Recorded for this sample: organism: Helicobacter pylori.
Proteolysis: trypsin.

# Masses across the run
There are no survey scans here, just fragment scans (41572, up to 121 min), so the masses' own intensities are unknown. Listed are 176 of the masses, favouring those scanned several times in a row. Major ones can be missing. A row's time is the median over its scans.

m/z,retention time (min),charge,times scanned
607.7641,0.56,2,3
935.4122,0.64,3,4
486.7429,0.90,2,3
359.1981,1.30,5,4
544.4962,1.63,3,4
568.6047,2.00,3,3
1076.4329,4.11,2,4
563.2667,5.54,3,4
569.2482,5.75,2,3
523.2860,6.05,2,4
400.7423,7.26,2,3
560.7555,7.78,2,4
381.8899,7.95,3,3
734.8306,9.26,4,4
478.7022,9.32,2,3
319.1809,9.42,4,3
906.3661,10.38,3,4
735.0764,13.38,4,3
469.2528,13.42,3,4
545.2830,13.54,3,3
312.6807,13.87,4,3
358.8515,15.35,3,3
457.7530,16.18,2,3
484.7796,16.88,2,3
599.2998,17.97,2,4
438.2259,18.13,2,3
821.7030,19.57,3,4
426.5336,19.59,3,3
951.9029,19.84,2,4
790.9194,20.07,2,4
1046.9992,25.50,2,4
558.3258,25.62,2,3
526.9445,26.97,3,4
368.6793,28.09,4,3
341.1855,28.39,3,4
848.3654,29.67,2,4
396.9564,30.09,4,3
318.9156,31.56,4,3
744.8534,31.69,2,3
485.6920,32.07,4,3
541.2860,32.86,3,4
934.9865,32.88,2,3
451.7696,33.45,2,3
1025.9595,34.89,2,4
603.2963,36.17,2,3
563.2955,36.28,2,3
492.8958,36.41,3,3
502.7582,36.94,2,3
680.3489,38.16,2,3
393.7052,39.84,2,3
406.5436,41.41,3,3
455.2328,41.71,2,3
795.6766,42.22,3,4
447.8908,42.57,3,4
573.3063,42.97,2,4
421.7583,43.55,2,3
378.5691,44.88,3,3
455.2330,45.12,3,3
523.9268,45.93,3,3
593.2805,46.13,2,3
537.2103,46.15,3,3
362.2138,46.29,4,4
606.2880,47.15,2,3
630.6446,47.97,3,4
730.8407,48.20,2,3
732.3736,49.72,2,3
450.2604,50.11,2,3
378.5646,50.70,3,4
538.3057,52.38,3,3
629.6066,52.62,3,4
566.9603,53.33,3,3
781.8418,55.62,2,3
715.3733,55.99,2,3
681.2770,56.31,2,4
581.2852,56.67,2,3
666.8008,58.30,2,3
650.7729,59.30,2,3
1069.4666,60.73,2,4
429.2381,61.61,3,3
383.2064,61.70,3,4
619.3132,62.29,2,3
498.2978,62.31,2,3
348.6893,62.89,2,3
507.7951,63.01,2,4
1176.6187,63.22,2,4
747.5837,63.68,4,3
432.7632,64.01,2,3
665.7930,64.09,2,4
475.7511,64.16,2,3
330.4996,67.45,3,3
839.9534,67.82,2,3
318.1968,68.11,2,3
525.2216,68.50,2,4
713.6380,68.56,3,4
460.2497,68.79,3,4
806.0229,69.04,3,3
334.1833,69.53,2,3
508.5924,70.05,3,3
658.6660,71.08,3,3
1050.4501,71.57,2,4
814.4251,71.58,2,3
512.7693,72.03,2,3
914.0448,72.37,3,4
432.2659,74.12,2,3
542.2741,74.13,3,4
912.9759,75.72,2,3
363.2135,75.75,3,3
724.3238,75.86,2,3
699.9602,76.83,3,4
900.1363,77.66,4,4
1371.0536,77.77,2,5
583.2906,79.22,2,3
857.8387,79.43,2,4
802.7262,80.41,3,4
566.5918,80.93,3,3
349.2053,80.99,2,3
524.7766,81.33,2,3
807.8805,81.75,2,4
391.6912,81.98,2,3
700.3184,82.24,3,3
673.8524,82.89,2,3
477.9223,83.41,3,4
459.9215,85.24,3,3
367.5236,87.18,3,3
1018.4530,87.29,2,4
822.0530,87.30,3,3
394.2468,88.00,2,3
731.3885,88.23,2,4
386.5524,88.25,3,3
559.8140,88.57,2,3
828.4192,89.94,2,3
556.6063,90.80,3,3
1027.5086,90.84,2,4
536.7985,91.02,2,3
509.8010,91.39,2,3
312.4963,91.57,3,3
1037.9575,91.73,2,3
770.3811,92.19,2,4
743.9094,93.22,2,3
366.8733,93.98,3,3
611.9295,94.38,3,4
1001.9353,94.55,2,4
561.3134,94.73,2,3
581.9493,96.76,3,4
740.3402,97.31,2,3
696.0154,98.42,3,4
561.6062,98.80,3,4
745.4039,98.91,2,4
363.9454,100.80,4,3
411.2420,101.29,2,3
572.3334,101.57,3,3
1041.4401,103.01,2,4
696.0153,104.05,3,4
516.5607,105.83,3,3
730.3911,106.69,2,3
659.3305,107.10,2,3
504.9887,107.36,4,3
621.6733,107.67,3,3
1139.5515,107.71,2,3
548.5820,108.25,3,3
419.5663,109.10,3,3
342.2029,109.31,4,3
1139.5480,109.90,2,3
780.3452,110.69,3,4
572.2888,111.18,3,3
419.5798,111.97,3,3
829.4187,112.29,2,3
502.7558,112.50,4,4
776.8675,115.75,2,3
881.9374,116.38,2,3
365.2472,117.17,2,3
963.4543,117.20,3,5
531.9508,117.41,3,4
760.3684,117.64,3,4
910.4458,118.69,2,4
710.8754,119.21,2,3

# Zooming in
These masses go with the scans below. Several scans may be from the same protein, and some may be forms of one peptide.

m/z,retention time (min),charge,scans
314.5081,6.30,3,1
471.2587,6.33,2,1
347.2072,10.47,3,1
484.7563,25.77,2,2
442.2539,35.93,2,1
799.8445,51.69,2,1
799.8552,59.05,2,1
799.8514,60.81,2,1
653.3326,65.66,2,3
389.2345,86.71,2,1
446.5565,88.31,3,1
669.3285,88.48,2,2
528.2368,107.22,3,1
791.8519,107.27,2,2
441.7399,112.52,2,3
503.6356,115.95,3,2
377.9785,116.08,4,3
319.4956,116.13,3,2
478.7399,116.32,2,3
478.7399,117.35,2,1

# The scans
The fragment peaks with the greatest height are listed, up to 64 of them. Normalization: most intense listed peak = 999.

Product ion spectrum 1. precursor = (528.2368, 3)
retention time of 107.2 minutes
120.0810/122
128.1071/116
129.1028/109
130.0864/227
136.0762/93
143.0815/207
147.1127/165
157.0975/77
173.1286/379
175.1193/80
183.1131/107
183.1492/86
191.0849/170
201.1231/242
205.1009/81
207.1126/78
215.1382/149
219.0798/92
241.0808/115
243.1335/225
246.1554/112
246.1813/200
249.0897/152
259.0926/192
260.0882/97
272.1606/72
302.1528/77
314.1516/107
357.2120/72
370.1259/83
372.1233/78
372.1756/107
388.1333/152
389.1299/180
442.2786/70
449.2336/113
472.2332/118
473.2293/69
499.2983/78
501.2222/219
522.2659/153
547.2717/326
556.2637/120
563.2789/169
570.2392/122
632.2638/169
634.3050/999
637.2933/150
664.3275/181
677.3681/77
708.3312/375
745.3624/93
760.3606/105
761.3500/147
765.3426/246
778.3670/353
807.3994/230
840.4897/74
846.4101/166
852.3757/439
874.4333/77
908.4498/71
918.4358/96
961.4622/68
Sequence: LEEEMVSMSGDEVK (prob. 99%)
Assigned peaks:
y1: 147.1127
y2: 246.1813
y5: 547.2717
y6: 634.3050
y7: 765.3426
y8: 852.3757
b2: 243.1335
b3: 372.1756
b4: 501.2222
b5: 632.2638
y1-H2O: 129.1028
y1-NH3: 130.0864
y3-H2O: 357.2120
y4-NH3: 473.2293
a2: 215.1382
internal SGD: 260.0882
internal EEE-H2O: 370.1259
internal EEE: 388.1333
internal SGDE: 389.1299
Likely interfering peptide: M[Oxidation]TVADFEAR/2 at m/z 528.24, with y1 175.1193, y2 246.1554, b2 249.0897, y4 522.2659, y5 637.2933, y6 708.3312, y7 807.3994, y8 908.4498

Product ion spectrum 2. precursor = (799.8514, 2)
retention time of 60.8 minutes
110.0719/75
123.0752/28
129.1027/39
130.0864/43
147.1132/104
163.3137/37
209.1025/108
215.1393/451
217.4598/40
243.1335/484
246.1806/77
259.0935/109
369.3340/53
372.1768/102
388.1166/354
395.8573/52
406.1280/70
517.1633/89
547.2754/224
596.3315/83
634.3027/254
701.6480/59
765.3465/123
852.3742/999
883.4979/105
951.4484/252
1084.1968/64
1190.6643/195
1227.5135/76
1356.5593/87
Relative to scan 1, this peptide measures about 16.00 Da heavier. Shared peaks include scan 1's b2, b3, y1, y2, y5, y6, y7 and y8.
Sequence: LEEEM[Oxidation]VSMSGDEVK (prob. 99%)
Assigned peaks:
y1: 147.1132
y2: 246.1806
y5: 547.2754
y6: 634.3027
y7: 765.3465
y8: 852.3742
y9: 951.4484
y11: 1227.5135
y12: 1356.5593
b2: 243.1335
b3: 372.1768
y1-H2O: 129.1027
y1-NH3: 130.0864
a2: 215.1393
internal EE: 259.0935
internal EEM[Oxidation]-H2O: 388.1166
internal EEM[Oxidation]: 406.1280

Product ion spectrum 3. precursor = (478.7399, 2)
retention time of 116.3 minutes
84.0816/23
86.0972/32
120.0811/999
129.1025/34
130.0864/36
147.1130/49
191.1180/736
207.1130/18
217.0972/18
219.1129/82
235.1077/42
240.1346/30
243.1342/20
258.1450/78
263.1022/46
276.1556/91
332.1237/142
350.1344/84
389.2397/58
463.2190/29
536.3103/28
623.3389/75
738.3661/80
Sequence: AFDSFIEK (prob. 99%)
Assigned peaks:
y1: 147.1130
y2: 276.1556
y3: 389.2397
y4: 536.3103
y5: 623.3389
y6: 738.3661
b2: 219.1129
y1-H2O: 129.1025
y1-NH3: 130.0864
y2-H2O: 258.1450
a2: 191.1180
internal SF-CO: 207.1130
internal SF-H2O: 217.0972
internal SF: 235.1077
internal IE: 243.1342
internal FD: 263.1022
internal FDS-H2O: 332.1237
internal FDS: 350.1344
internal DSFI: 463.2190
immonium K-NH3: 84.0816
immonium L/I: 86.0972
immonium F: 120.0811

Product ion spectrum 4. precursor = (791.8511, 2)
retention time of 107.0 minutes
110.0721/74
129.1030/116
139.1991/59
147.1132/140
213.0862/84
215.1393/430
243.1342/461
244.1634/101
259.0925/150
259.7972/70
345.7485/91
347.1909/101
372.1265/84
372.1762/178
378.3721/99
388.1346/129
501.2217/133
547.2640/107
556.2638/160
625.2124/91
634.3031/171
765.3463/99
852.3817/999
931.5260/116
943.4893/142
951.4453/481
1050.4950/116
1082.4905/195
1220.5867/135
Same neutral mass as scan 1, at another charge and at about the same time. Shared peaks include that scan's b2, b3, b4, y1, y5, y6, y7 and y8.
Sequence: LEEEMVSMSGDEVK (prob. 99%)
Assigned peaks:
y1: 147.1132
y5: 547.2640
y6: 634.3031
y7: 765.3463
y8: 852.3817
y9: 951.4453
y10: 1082.4905
b2: 243.1342
b3: 372.1762
b4: 501.2217
y1-H2O: 129.1030
a2: 215.1393
internal EE: 259.0925
internal EEE: 388.1346

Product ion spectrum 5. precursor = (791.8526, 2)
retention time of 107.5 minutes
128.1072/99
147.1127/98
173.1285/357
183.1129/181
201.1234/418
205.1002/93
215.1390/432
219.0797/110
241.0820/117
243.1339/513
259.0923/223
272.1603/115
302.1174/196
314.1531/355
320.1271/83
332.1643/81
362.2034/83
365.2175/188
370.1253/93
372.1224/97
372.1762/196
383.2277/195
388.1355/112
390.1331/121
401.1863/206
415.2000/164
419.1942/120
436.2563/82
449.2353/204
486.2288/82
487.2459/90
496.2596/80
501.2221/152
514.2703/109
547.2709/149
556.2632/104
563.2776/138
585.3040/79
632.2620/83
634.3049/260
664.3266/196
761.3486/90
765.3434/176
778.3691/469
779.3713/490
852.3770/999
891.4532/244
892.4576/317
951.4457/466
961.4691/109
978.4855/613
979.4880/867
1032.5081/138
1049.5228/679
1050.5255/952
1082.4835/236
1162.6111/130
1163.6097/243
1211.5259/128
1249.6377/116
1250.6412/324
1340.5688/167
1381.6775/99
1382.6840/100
The same neutral mass as scan 1, in a different charge state and at about the same time. Recurring here: scan 1's b3, b4, b5, y1, y5, y6, y7 and y8.
Sequence: LEEEMVSMSGDEVK (prob. 99%)
Assigned peaks:
y1: 147.1127
y5: 547.2709
y6: 634.3049
y7: 765.3434
y8: 852.3770
y9: 951.4457
y10: 1082.4835
y11: 1211.5259
y12: 1340.5688
b2: 243.1339
b3: 372.1762
b4: 501.2221
b5: 632.2620
a2: 215.1390
internal EEE-H2O: 370.1253
internal EEM-H2O: 372.1224
internal EEE: 388.1355
internal EEM: 390.1331
Likely interfering peptide: VTMSLASINTNSNTK/2 at m/z 790.90, with b2 201.1234, b3 332.1643, y3 362.2034, b4 419.1942, y4 449.2353, y5 563.2776, y6 664.3266, y7 778.3691, y8 891.4532, y9 978.4855, y10 1049.5228, y11 1162.6111, y12 1249.6377

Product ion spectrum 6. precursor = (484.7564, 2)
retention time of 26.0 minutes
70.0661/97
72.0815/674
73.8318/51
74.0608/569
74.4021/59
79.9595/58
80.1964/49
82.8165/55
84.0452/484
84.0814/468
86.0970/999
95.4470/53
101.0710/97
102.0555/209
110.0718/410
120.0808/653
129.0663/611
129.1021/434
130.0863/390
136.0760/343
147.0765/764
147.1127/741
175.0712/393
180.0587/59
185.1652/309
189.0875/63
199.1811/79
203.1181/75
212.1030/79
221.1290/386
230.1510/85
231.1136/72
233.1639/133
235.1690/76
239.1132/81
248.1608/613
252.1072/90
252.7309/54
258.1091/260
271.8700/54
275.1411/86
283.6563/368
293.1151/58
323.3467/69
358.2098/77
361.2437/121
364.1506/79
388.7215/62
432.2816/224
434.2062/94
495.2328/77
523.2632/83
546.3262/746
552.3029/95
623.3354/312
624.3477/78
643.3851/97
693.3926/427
Sequence: SSTFNALTK (prob. 99%)
Assigned peaks:
y1: 147.1127
y2: 248.1608
y3: 361.2437
y4: 432.2816
y5: 546.3262
y6: 693.3926
b2: 175.0712
y1-H2O: 129.1021
y1-NH3: 130.0863
y2-H2O: 230.1510
y7-H2O²⁺: 388.7215
b3-H2O: 258.1091
a2: 147.0765
internal ST: 189.0875
internal TFNA: 434.2062
immonium T: 74.0608
immonium K-NH3: 84.0814
immonium L/I: 86.0970
immonium F: 120.0808

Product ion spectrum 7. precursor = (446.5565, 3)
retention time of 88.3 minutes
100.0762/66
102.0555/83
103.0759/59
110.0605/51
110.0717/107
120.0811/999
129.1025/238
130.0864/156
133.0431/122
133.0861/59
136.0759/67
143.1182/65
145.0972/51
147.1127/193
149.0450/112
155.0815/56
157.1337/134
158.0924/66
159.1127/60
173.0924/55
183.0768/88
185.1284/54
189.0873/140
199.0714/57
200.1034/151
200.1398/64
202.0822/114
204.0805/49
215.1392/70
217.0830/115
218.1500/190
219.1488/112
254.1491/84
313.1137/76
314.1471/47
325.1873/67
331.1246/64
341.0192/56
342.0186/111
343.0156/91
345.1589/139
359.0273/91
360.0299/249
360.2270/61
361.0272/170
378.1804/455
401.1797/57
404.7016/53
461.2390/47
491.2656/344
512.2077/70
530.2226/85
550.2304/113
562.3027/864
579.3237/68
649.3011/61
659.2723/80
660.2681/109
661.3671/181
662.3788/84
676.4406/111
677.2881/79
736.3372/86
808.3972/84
Sequence: AQNSEFVALC[Carbamidomethyl]AK (prob. 99%)
Assigned peaks:
y1: 147.1127
y2: 218.1500
y3: 378.1804
y4: 491.2656
y5: 562.3027
y6: 661.3671
b2: 200.1034
b3: 314.1471
b4: 401.1797
b5: 530.2226
b6: 677.2881
y1-H2O: 129.1025
y1-NH3: 130.0864
y2-H2O: 200.1398
b2-NH3: 183.0768
b5-H2O: 512.2077
b6-H2O: 659.2723
b6-NH3: 660.2681
internal AL-CO: 157.1337
internal AL: 185.1284
internal SE-CO: 189.0873
internal SE-H2O: 199.0714
internal NS: 202.0822
internal SE: 217.0830
internal NSE-H2O: 313.1137
internal NSE: 331.1246
internal ALC[Carbamidomethyl]: 345.1589
immonium E: 102.0555
immonium F: 120.0811
immonium C(cam): 133.0431

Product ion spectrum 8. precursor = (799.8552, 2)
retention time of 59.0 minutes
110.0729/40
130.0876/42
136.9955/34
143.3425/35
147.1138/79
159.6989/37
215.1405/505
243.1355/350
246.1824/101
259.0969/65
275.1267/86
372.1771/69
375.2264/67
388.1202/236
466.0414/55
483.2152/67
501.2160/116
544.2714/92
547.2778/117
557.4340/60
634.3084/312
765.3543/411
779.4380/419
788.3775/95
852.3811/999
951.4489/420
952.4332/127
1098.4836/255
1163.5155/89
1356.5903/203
Same precursor as scan 2, but 2 min earlier. Recurring here: scan 2's b3, y1, y2, y5, y6, y7, y8 and y9.
Sequence: LEEEM[Oxidation]VSMSGDEVK (prob. 90%)
Assigned peaks:
y1: 147.1138
y2: 246.1824
y3: 375.2264
y5: 547.2778
y6: 634.3084
y7: 765.3543
y8: 852.3811
y9: 951.4489
y10: 1098.4836
y12: 1356.5903
b2: 243.1355
b3: 372.1771
b4: 501.2160
y1-NH3: 130.0876
b4-H2O: 483.2152
a2: 215.1405

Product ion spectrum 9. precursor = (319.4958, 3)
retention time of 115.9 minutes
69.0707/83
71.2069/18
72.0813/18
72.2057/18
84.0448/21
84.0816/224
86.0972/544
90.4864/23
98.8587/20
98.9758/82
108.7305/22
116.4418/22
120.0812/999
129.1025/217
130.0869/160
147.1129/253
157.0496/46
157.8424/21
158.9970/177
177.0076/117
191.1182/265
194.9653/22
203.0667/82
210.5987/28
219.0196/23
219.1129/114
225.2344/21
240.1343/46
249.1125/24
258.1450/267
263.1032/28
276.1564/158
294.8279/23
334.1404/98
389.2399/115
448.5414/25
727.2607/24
The same neutral mass as scan 3, in a different charge state and at about the same time. Shared peaks include scan 3's b2, y1, y2 and y3.
Sequence: AFDSFIEK (prob. 99%)
Assigned peaks:
y1: 147.1129
y2: 276.1564
y3: 389.2399
b2: 219.1129
b3: 334.1404
y1-H2O: 129.1025
y1-NH3: 130.0869
y2-H2O: 258.1450
a2: 191.1182
internal DS: 203.0667
internal FD: 263.1032
immonium E-H2O: 84.0448
immonium K-NH3: 84.0816
immonium L/I: 86.0972
immonium F: 120.0812

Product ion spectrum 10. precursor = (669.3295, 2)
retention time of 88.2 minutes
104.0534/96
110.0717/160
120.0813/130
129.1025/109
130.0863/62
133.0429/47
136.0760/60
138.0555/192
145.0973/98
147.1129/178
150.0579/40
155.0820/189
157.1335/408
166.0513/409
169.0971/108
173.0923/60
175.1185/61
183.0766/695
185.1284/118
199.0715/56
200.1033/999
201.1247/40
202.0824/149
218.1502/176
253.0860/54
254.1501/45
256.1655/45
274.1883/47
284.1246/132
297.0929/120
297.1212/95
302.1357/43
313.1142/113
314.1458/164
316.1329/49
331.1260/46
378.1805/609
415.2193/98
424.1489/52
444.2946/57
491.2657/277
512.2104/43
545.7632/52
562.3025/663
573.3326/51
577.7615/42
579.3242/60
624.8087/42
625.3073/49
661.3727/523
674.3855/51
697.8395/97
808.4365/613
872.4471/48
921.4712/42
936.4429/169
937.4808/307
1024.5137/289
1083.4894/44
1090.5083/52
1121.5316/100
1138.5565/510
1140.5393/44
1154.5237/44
Same neutral mass as scan 7, in a different charge state and at about the same time. Shared peaks include scan 7's b2, b3, y1, y2, y3, y4, y5 and y6.
Sequence: AQNSEFVALC[Carbamidomethyl]AK (prob. 99%)
Assigned peaks:
y1: 147.1129
y2: 218.1502
y3: 378.1805
y4: 491.2657
y5: 562.3025
y6: 661.3727
y7: 808.4365
y8: 937.4808
y9: 1024.5137
y10: 1138.5565
b2: 200.1033
b3: 314.1458
y1-H2O: 129.1025
y1-NH3: 130.0863
y2-NH3: 201.1247
y10-NH3: 1121.5316
y11-H2O²⁺: 624.8087
b2-NH3: 183.0766
b3-NH3: 297.1212
b5-H2O: 512.2104
internal AL-CO: 157.1335
internal AL: 185.1284
internal NS: 202.0824
internal NSE-H2O: 313.1142
internal NSE: 331.1260
immonium F: 120.0813
immonium C(cam): 133.0429
y11-H2O²⁺ M+1: 625.3073

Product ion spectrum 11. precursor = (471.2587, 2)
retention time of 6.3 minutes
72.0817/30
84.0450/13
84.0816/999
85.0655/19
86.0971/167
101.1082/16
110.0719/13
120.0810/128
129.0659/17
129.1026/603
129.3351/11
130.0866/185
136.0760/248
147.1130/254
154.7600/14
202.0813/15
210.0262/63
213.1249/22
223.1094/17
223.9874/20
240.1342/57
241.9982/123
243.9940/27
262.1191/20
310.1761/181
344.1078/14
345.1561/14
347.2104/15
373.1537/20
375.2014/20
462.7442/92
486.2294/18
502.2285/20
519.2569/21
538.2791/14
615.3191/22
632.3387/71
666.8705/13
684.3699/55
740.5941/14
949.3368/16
Sequence: KEGGFLYK (prob. 99%)
Assigned peaks:
y1: 147.1130
y2: 310.1761
y6: 684.3699
b5: 519.2569
b6: 632.3387
y1-H2O: 129.1026
y1-NH3: 130.0866
b2-H2O: 240.1342
b5-NH3: 502.2285
b6-NH3: 615.3191
a1: 101.1082
precursor-NH3²⁺: 462.7442
internal GGF: 262.1191
internal GGFL: 375.2014
immonium E-H2O: 84.0450
immonium K-NH3: 84.0816
immonium L/I: 86.0971
immonium F: 120.0810
immonium Y: 136.0760

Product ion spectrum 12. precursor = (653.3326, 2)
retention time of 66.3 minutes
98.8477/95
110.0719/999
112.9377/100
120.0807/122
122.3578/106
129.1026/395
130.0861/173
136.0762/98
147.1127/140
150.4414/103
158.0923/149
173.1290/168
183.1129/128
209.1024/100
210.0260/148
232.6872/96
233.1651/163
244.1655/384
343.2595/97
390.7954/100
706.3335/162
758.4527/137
Sequence: none found

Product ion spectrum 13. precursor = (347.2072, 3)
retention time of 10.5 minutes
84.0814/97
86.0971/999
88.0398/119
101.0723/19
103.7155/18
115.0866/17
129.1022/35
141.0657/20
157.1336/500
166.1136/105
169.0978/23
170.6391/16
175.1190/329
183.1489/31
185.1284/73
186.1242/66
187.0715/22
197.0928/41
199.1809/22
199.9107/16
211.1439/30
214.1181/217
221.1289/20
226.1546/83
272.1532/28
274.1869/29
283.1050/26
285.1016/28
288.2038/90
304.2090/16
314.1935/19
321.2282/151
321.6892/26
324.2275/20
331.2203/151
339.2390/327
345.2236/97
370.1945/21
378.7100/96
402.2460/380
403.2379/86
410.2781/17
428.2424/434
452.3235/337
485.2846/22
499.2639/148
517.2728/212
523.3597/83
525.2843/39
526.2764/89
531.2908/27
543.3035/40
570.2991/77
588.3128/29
Sequence: AIVNVPDRR (prob. 90%)
Assigned peaks:
y1: 175.1190
y2: 331.2203
y2²⁺: 166.1136
y4: 543.3035
y4²⁺: 272.1532
y5²⁺: 321.6892
y6²⁺: 378.7100
y7²⁺: 428.2424
b2: 185.1284
y2-NH3: 314.1935
y4-H2O: 525.2843
y4-NH3: 526.2764
y6-NH3²⁺: 370.1945
a2: 157.1336
internal VN-CO: 186.1242
internal VN: 214.1181
immonium L/I: 86.0971
immonium D: 88.0398
Likely interfering peptide: KPIIADGGIR/3 at m/z 347.21, with b2 226.1546, y2 288.2038, b3 339.2390, y3 345.2236, y4 402.2460, b4 452.3235, y5 517.2728, b5 523.3597, y6 588.3128

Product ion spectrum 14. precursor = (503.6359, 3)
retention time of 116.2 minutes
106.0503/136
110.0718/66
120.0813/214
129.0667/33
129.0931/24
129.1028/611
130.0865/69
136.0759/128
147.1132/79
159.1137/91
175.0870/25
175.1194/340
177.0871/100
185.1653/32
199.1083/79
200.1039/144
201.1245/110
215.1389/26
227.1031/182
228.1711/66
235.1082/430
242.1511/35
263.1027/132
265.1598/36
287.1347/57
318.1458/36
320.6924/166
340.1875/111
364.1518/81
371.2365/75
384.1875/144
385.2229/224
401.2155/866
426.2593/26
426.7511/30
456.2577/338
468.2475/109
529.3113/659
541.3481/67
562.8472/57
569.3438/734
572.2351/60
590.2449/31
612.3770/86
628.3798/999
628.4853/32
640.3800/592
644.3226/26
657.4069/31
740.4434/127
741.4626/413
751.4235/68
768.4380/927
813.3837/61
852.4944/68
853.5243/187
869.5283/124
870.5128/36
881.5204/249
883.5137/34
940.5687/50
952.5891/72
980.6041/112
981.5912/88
Sequence: RLDALAQIVKPER (prob. 99%)
Assigned peaks:
y1: 175.1194
y3: 401.2155
y4: 529.3113
y4²⁺: 265.1598
y5: 628.3798
y6: 741.4626
y6²⁺: 371.2365
y7: 869.5283
y8: 940.5687
y10²⁺: 562.8472
b3: 385.2229
b4: 456.2577
b5: 569.3438
b6: 640.3800
b6²⁺: 320.6924
b7: 768.4380
b8: 881.5204
b9: 980.6041
y2-NH3: 287.1347
y3-NH3: 384.1875
y7-NH3: 852.4944
y7-H2O²⁺: 426.2593
y7-NH3²⁺: 426.7511
a5: 541.3481
a7: 740.4434
a8: 853.5243
internal PE-CO: 199.1083
internal AQ: 200.1039
internal PE: 227.1031
internal VK: 228.1711
internal QI: 242.1511

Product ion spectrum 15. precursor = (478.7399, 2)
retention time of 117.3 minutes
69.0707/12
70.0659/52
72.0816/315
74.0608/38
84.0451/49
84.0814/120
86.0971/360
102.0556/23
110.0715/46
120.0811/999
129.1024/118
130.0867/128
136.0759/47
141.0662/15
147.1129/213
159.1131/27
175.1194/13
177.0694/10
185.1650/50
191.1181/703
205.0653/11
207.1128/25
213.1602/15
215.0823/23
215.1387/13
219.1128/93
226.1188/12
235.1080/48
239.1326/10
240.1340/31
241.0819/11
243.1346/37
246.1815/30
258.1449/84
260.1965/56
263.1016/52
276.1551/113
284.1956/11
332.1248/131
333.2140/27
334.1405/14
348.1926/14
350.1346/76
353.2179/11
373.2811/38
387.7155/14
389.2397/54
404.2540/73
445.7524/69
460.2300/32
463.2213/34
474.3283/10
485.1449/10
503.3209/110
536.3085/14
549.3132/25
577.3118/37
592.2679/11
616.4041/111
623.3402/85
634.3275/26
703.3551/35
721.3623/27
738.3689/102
The same precursor as scan 3. Shared peaks include scan 3's b2, y1, y2, y3, y4, y5 and y6.
Sequence: AFDSFIEK (prob. 99%)
Assigned peaks:
y1: 147.1129
y2: 276.1551
y3: 389.2397
y4: 536.3085
y5: 623.3402
y6: 738.3689
b2: 219.1128
b3: 334.1405
y1-H2O: 129.1024
y1-NH3: 130.0867
y2-H2O: 258.1449
a2: 191.1181
internal SF-CO: 207.1128
internal IE-CO: 215.1387
internal SF: 235.1080
internal IE: 243.1346
internal FD: 263.1016
internal FDS-H2O: 332.1248
internal SFI: 348.1926
internal FDS: 350.1346
internal DSFI: 463.2213
immonium E-H2O: 84.0451
immonium K-NH3: 84.0814
immonium L/I: 86.0971
immonium E: 102.0556
immonium F: 120.0811

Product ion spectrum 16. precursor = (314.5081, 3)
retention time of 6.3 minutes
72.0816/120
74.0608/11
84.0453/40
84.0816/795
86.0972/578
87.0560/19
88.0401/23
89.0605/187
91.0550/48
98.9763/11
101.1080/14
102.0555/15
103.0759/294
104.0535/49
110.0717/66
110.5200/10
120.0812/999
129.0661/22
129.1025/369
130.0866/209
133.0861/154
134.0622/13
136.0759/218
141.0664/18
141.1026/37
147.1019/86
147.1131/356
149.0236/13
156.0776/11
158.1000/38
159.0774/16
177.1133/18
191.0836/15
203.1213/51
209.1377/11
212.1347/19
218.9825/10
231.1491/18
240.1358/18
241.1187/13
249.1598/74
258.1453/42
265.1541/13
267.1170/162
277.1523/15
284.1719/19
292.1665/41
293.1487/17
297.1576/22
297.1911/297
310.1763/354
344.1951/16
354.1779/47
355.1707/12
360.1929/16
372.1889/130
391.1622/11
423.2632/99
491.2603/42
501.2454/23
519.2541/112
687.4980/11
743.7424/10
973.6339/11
Same neutral mass as scan 11, at another charge and at about the same time. Shared peaks include that scan's b5, y1 and y2.
Sequence: KEGGFLYK (prob. 99%)
Assigned peaks:
y1: 147.1131
y1²⁺: 74.0608
y2: 310.1763
y3: 423.2632
y3²⁺: 212.1347
b2: 258.1453
b4: 372.1889
b5: 519.2541
y1-H2O: 129.1025
y1-NH3: 130.0866
y2-H2O: 292.1665
y2-NH3: 293.1487
y4-NH3²⁺: 277.1523
b2-H2O: 240.1358
b2-NH3: 241.1187
b3-H2O: 297.1576
b4-H2O: 354.1779
b5-H2O: 501.2454
a1: 101.1080
a4: 344.1951
a5: 491.2603
internal EGGF: 391.1622
immonium E-H2O: 84.0453
immonium K-NH3: 84.0816
immonium L/I: 86.0972
immonium E: 102.0555
immonium F: 120.0812
immonium Y: 136.0759

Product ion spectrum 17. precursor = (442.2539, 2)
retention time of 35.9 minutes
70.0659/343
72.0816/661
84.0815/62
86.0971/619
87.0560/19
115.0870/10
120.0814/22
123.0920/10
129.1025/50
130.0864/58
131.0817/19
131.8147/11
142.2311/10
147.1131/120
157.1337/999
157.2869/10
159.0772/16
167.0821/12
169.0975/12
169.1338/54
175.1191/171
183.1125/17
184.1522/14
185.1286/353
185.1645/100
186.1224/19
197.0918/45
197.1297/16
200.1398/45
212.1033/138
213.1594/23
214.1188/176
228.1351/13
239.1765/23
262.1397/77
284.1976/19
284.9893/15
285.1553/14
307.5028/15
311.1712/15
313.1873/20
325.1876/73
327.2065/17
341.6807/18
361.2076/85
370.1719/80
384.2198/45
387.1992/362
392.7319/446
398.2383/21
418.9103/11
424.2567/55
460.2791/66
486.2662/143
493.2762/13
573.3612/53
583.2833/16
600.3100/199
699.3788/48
Against scan 13, this peptide measures about 156.11 Da lighter. Recurring here: that scan's b2 and y1. Shifted by that mass: scan 13's y4 to 387.1992 (y3 here).
Sequence: AIVNVPDR (prob. 99%)
Assigned peaks:
y1: 175.1191
y3: 387.1992
y4: 486.2662
y5: 600.3100
y6: 699.3788
b2: 185.1286
b3: 284.1976
b4: 398.2383
y3-NH3: 370.1719
y5-NH3: 583.2833
y6-NH3²⁺: 341.6807
a2: 157.1337
internal VP-CO: 169.1338
internal IV-CO: 185.1645
internal VN-CO: 186.1224
internal VP: 197.1297
internal IV: 213.1594
internal VN: 214.1188
internal NVP: 311.1712
internal VNV: 313.1873
immonium P: 70.0659
immonium V: 72.0816
immonium L/I: 86.0971
immonium N: 87.0560

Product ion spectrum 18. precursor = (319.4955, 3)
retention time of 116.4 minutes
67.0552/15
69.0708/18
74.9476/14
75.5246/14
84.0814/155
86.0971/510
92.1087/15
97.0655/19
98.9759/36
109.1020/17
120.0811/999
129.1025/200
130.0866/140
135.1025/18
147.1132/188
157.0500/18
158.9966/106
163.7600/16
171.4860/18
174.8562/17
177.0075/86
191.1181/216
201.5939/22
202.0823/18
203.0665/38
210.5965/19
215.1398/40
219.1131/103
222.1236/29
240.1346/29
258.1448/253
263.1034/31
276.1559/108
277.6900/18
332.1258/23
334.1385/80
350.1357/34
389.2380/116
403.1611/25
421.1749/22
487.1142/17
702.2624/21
Same neutral mass as scan 3, at another charge and at about the same time. Recurring here: scan 3's b2, y1, y2 and y3.
Sequence: AFDSFIEK (prob. 99%)
Assigned peaks:
y1: 147.1132
y2: 276.1559
y3: 389.2380
b2: 219.1131
b3: 334.1385
b4: 421.1749
y1-H2O: 129.1025
y1-NH3: 130.0866
y2-H2O: 258.1448
b4-H2O: 403.1611
a2: 191.1181
internal DS: 203.0665
internal FD: 263.1034
internal FDS-H2O: 332.1258
internal FDS: 350.1357
immonium K-NH3: 84.0814
immonium L/I: 86.0971
immonium F: 120.0811

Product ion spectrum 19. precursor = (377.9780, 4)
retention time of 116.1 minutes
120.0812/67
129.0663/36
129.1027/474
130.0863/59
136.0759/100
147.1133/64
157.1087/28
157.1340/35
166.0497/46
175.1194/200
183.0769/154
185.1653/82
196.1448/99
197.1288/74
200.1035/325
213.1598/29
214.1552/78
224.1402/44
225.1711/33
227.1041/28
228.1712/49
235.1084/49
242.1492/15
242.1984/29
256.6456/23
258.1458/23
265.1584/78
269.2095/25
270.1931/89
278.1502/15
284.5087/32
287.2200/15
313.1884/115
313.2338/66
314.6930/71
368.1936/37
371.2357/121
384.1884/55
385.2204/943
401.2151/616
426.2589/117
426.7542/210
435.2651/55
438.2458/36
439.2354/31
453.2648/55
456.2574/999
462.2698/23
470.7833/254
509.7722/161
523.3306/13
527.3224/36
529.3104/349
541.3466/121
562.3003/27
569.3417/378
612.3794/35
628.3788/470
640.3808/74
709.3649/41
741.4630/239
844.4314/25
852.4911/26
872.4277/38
Same neutral mass as scan 14, in a different charge state and at about the same time. The peaks in common include that scan's b6, y1, y3, y4, y4²⁺, y5, y6 and y6²⁺.
Sequence: RLDALAQIVKPER (prob. 99%)
Assigned peaks:
y1: 175.1194
y3: 401.2151
y4: 529.3104
y4²⁺: 265.1584
y5: 628.3788
y5²⁺: 314.6930
y6: 741.4630
y6²⁺: 371.2357
y7²⁺: 435.2651
y8²⁺: 470.7833
y9²⁺: 527.3224
b2: 270.1931
b3: 385.2204
b4: 456.2574
b5: 569.3417
b6: 640.3808
y1-H2O: 157.1087
y3-NH3: 384.1884
y4-NH3²⁺: 256.6456
y7-NH3: 852.4911
y7-H2O²⁺: 426.2589
y7-NH3²⁺: 426.7542
y8-NH3²⁺: 462.2698
b3-NH3: 368.1936
b4-H2O: 438.2458
b4-NH3: 439.2354
a2: 242.1984
a5: 541.3466
a6: 612.3794
internal IV-CO: 185.1653
internal AQ: 200.1035
internal IV: 213.1598
internal QI-CO: 214.1552
internal PE: 227.1041
internal VK: 228.1712
internal QI: 242.1492
internal LAQ: 313.1884

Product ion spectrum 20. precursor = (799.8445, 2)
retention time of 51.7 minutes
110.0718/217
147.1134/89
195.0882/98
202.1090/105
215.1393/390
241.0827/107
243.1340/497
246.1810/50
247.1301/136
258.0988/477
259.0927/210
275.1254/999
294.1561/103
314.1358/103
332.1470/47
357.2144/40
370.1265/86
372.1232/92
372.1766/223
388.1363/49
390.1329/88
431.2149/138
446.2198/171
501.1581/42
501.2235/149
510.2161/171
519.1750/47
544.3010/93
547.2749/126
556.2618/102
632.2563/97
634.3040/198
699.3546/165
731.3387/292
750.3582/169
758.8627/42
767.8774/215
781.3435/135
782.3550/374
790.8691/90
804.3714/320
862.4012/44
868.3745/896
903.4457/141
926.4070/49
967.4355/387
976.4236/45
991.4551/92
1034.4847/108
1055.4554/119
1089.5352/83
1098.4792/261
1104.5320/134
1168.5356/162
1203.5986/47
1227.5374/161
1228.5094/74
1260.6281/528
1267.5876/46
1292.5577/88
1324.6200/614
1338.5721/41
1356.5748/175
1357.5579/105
Same precursor as scan 2, but 9 min earlier. A modification may sit on another residue here, which would move the fragments between the two sites. The peaks in common include that scan's b2, b3, y1, y2, y5, y6, y11 and y12.
Sequence: LEEEMVSM[Oxidation]SGDEVK (prob. 90%)
Assigned peaks:
y1: 147.1134
y2: 246.1810
y5: 547.2749
y6: 634.3040
y7: 781.3435
y8: 868.3745
y9: 967.4355
y10: 1098.4792
y11: 1227.5374
y12: 1356.5748
b2: 243.1340
b3: 372.1766
b4: 501.2235
b5: 632.2563
b6: 731.3387
y3-H2O: 357.2144
y8-CH4SO: 804.3714
y9-CH4SO: 903.4457
y10-CH4SO: 1034.4847
y12-H2O: 1338.5721
a2: 215.1393
internal EEE-H2O: 370.1265
internal EEM-H2O: 372.1232
internal EEE: 388.1363
internal EEM: 390.1329
internal EEEM: 519.1750

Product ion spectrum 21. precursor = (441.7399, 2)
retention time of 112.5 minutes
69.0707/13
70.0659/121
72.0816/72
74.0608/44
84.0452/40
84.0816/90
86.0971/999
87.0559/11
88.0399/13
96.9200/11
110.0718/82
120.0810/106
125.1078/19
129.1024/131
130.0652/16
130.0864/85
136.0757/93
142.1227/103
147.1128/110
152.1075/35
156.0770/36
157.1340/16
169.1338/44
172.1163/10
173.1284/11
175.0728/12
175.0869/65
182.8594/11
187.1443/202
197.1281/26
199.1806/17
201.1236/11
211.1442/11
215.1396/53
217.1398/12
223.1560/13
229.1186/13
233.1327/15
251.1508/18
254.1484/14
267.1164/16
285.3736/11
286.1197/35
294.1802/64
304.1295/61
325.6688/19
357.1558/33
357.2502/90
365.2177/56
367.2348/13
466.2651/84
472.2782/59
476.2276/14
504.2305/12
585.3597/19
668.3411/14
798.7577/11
Sequence: not identified

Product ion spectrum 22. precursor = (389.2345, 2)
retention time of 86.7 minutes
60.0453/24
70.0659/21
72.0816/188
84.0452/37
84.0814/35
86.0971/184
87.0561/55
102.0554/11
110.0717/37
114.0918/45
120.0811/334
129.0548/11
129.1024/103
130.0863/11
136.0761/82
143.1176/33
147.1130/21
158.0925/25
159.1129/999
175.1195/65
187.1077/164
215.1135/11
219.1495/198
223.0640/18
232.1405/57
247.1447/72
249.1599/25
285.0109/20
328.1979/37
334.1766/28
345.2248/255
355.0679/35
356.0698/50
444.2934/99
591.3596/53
Sequence: SVFVIGR (prob. 99%)
Assigned peaks:
y1: 175.1195
y2: 232.1405
y3: 345.2248
y4: 444.2934
y5: 591.3596
b2: 187.1077
b3: 334.1766
y1-NH3: 158.0925
y2-NH3: 215.1135
y3-NH3: 328.1979
a1: 60.0453
a2: 159.1129
internal VF-CO: 219.1495
internal VF: 247.1447
immonium V: 72.0816
immonium L/I: 86.0971
immonium F: 120.0811

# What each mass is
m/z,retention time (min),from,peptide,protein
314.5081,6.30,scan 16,KEGGFLYK,NADH-quinone oxidoreductase subunit L (A0A438ZEM9)
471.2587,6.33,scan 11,KEGGFLYK,NADH-quinone oxidoreductase subunit L (A0A438ZEM9)
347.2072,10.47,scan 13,AIVNVPDRR,engD
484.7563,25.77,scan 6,SSTFNALTK,engD
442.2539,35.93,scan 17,AIVNVPDR,engD
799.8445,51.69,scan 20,LEEEMVSM[Oxidation]SGDEVK,engD
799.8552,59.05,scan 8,LEEEM[Oxidation]VSMSGDEVK,engD
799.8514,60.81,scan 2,LEEEM[Oxidation]VSMSGDEVK,engD
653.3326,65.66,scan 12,unlabelled,-
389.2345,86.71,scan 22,SVFVIGR,NADH-quinone oxidoreductase subunit L (A0A438ZEM9)
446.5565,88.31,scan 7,AQNSEFVALC[Carbamidomethyl]AK,engD
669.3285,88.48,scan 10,AQNSEFVALC[Carbamidomethyl]AK,engD
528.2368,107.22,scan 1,LEEEMVSMSGDEVK,engD
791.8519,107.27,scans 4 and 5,LEEEMVSMSGDEVK,engD
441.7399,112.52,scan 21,unlabelled,-
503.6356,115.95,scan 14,RLDALAQIVKPER,engD
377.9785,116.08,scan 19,RLDALAQIVKPER,engD
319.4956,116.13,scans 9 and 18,AFDSFIEK,hugZ
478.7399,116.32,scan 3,AFDSFIEK,hugZ
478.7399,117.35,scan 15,AFDSFIEK,hugZ

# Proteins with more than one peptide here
- Scans 1, 2, 4, 5, 6, 7, 8, 10, 13, 14, 17, 19 and 20: 6 peptides of Ribosome-binding ATPase YchF (engD, A0A377IRA6). These scans cover residues 16-24, 43-63 and 231-256 of its 366 residues.
- Scans 11, 16 and 22: 2 peptides of NADH-quinone oxidoreductase subunit L (EC574_07070, A0A438ZEM9). These scans cover residues 521-528 and 573-579 of its 612 residues.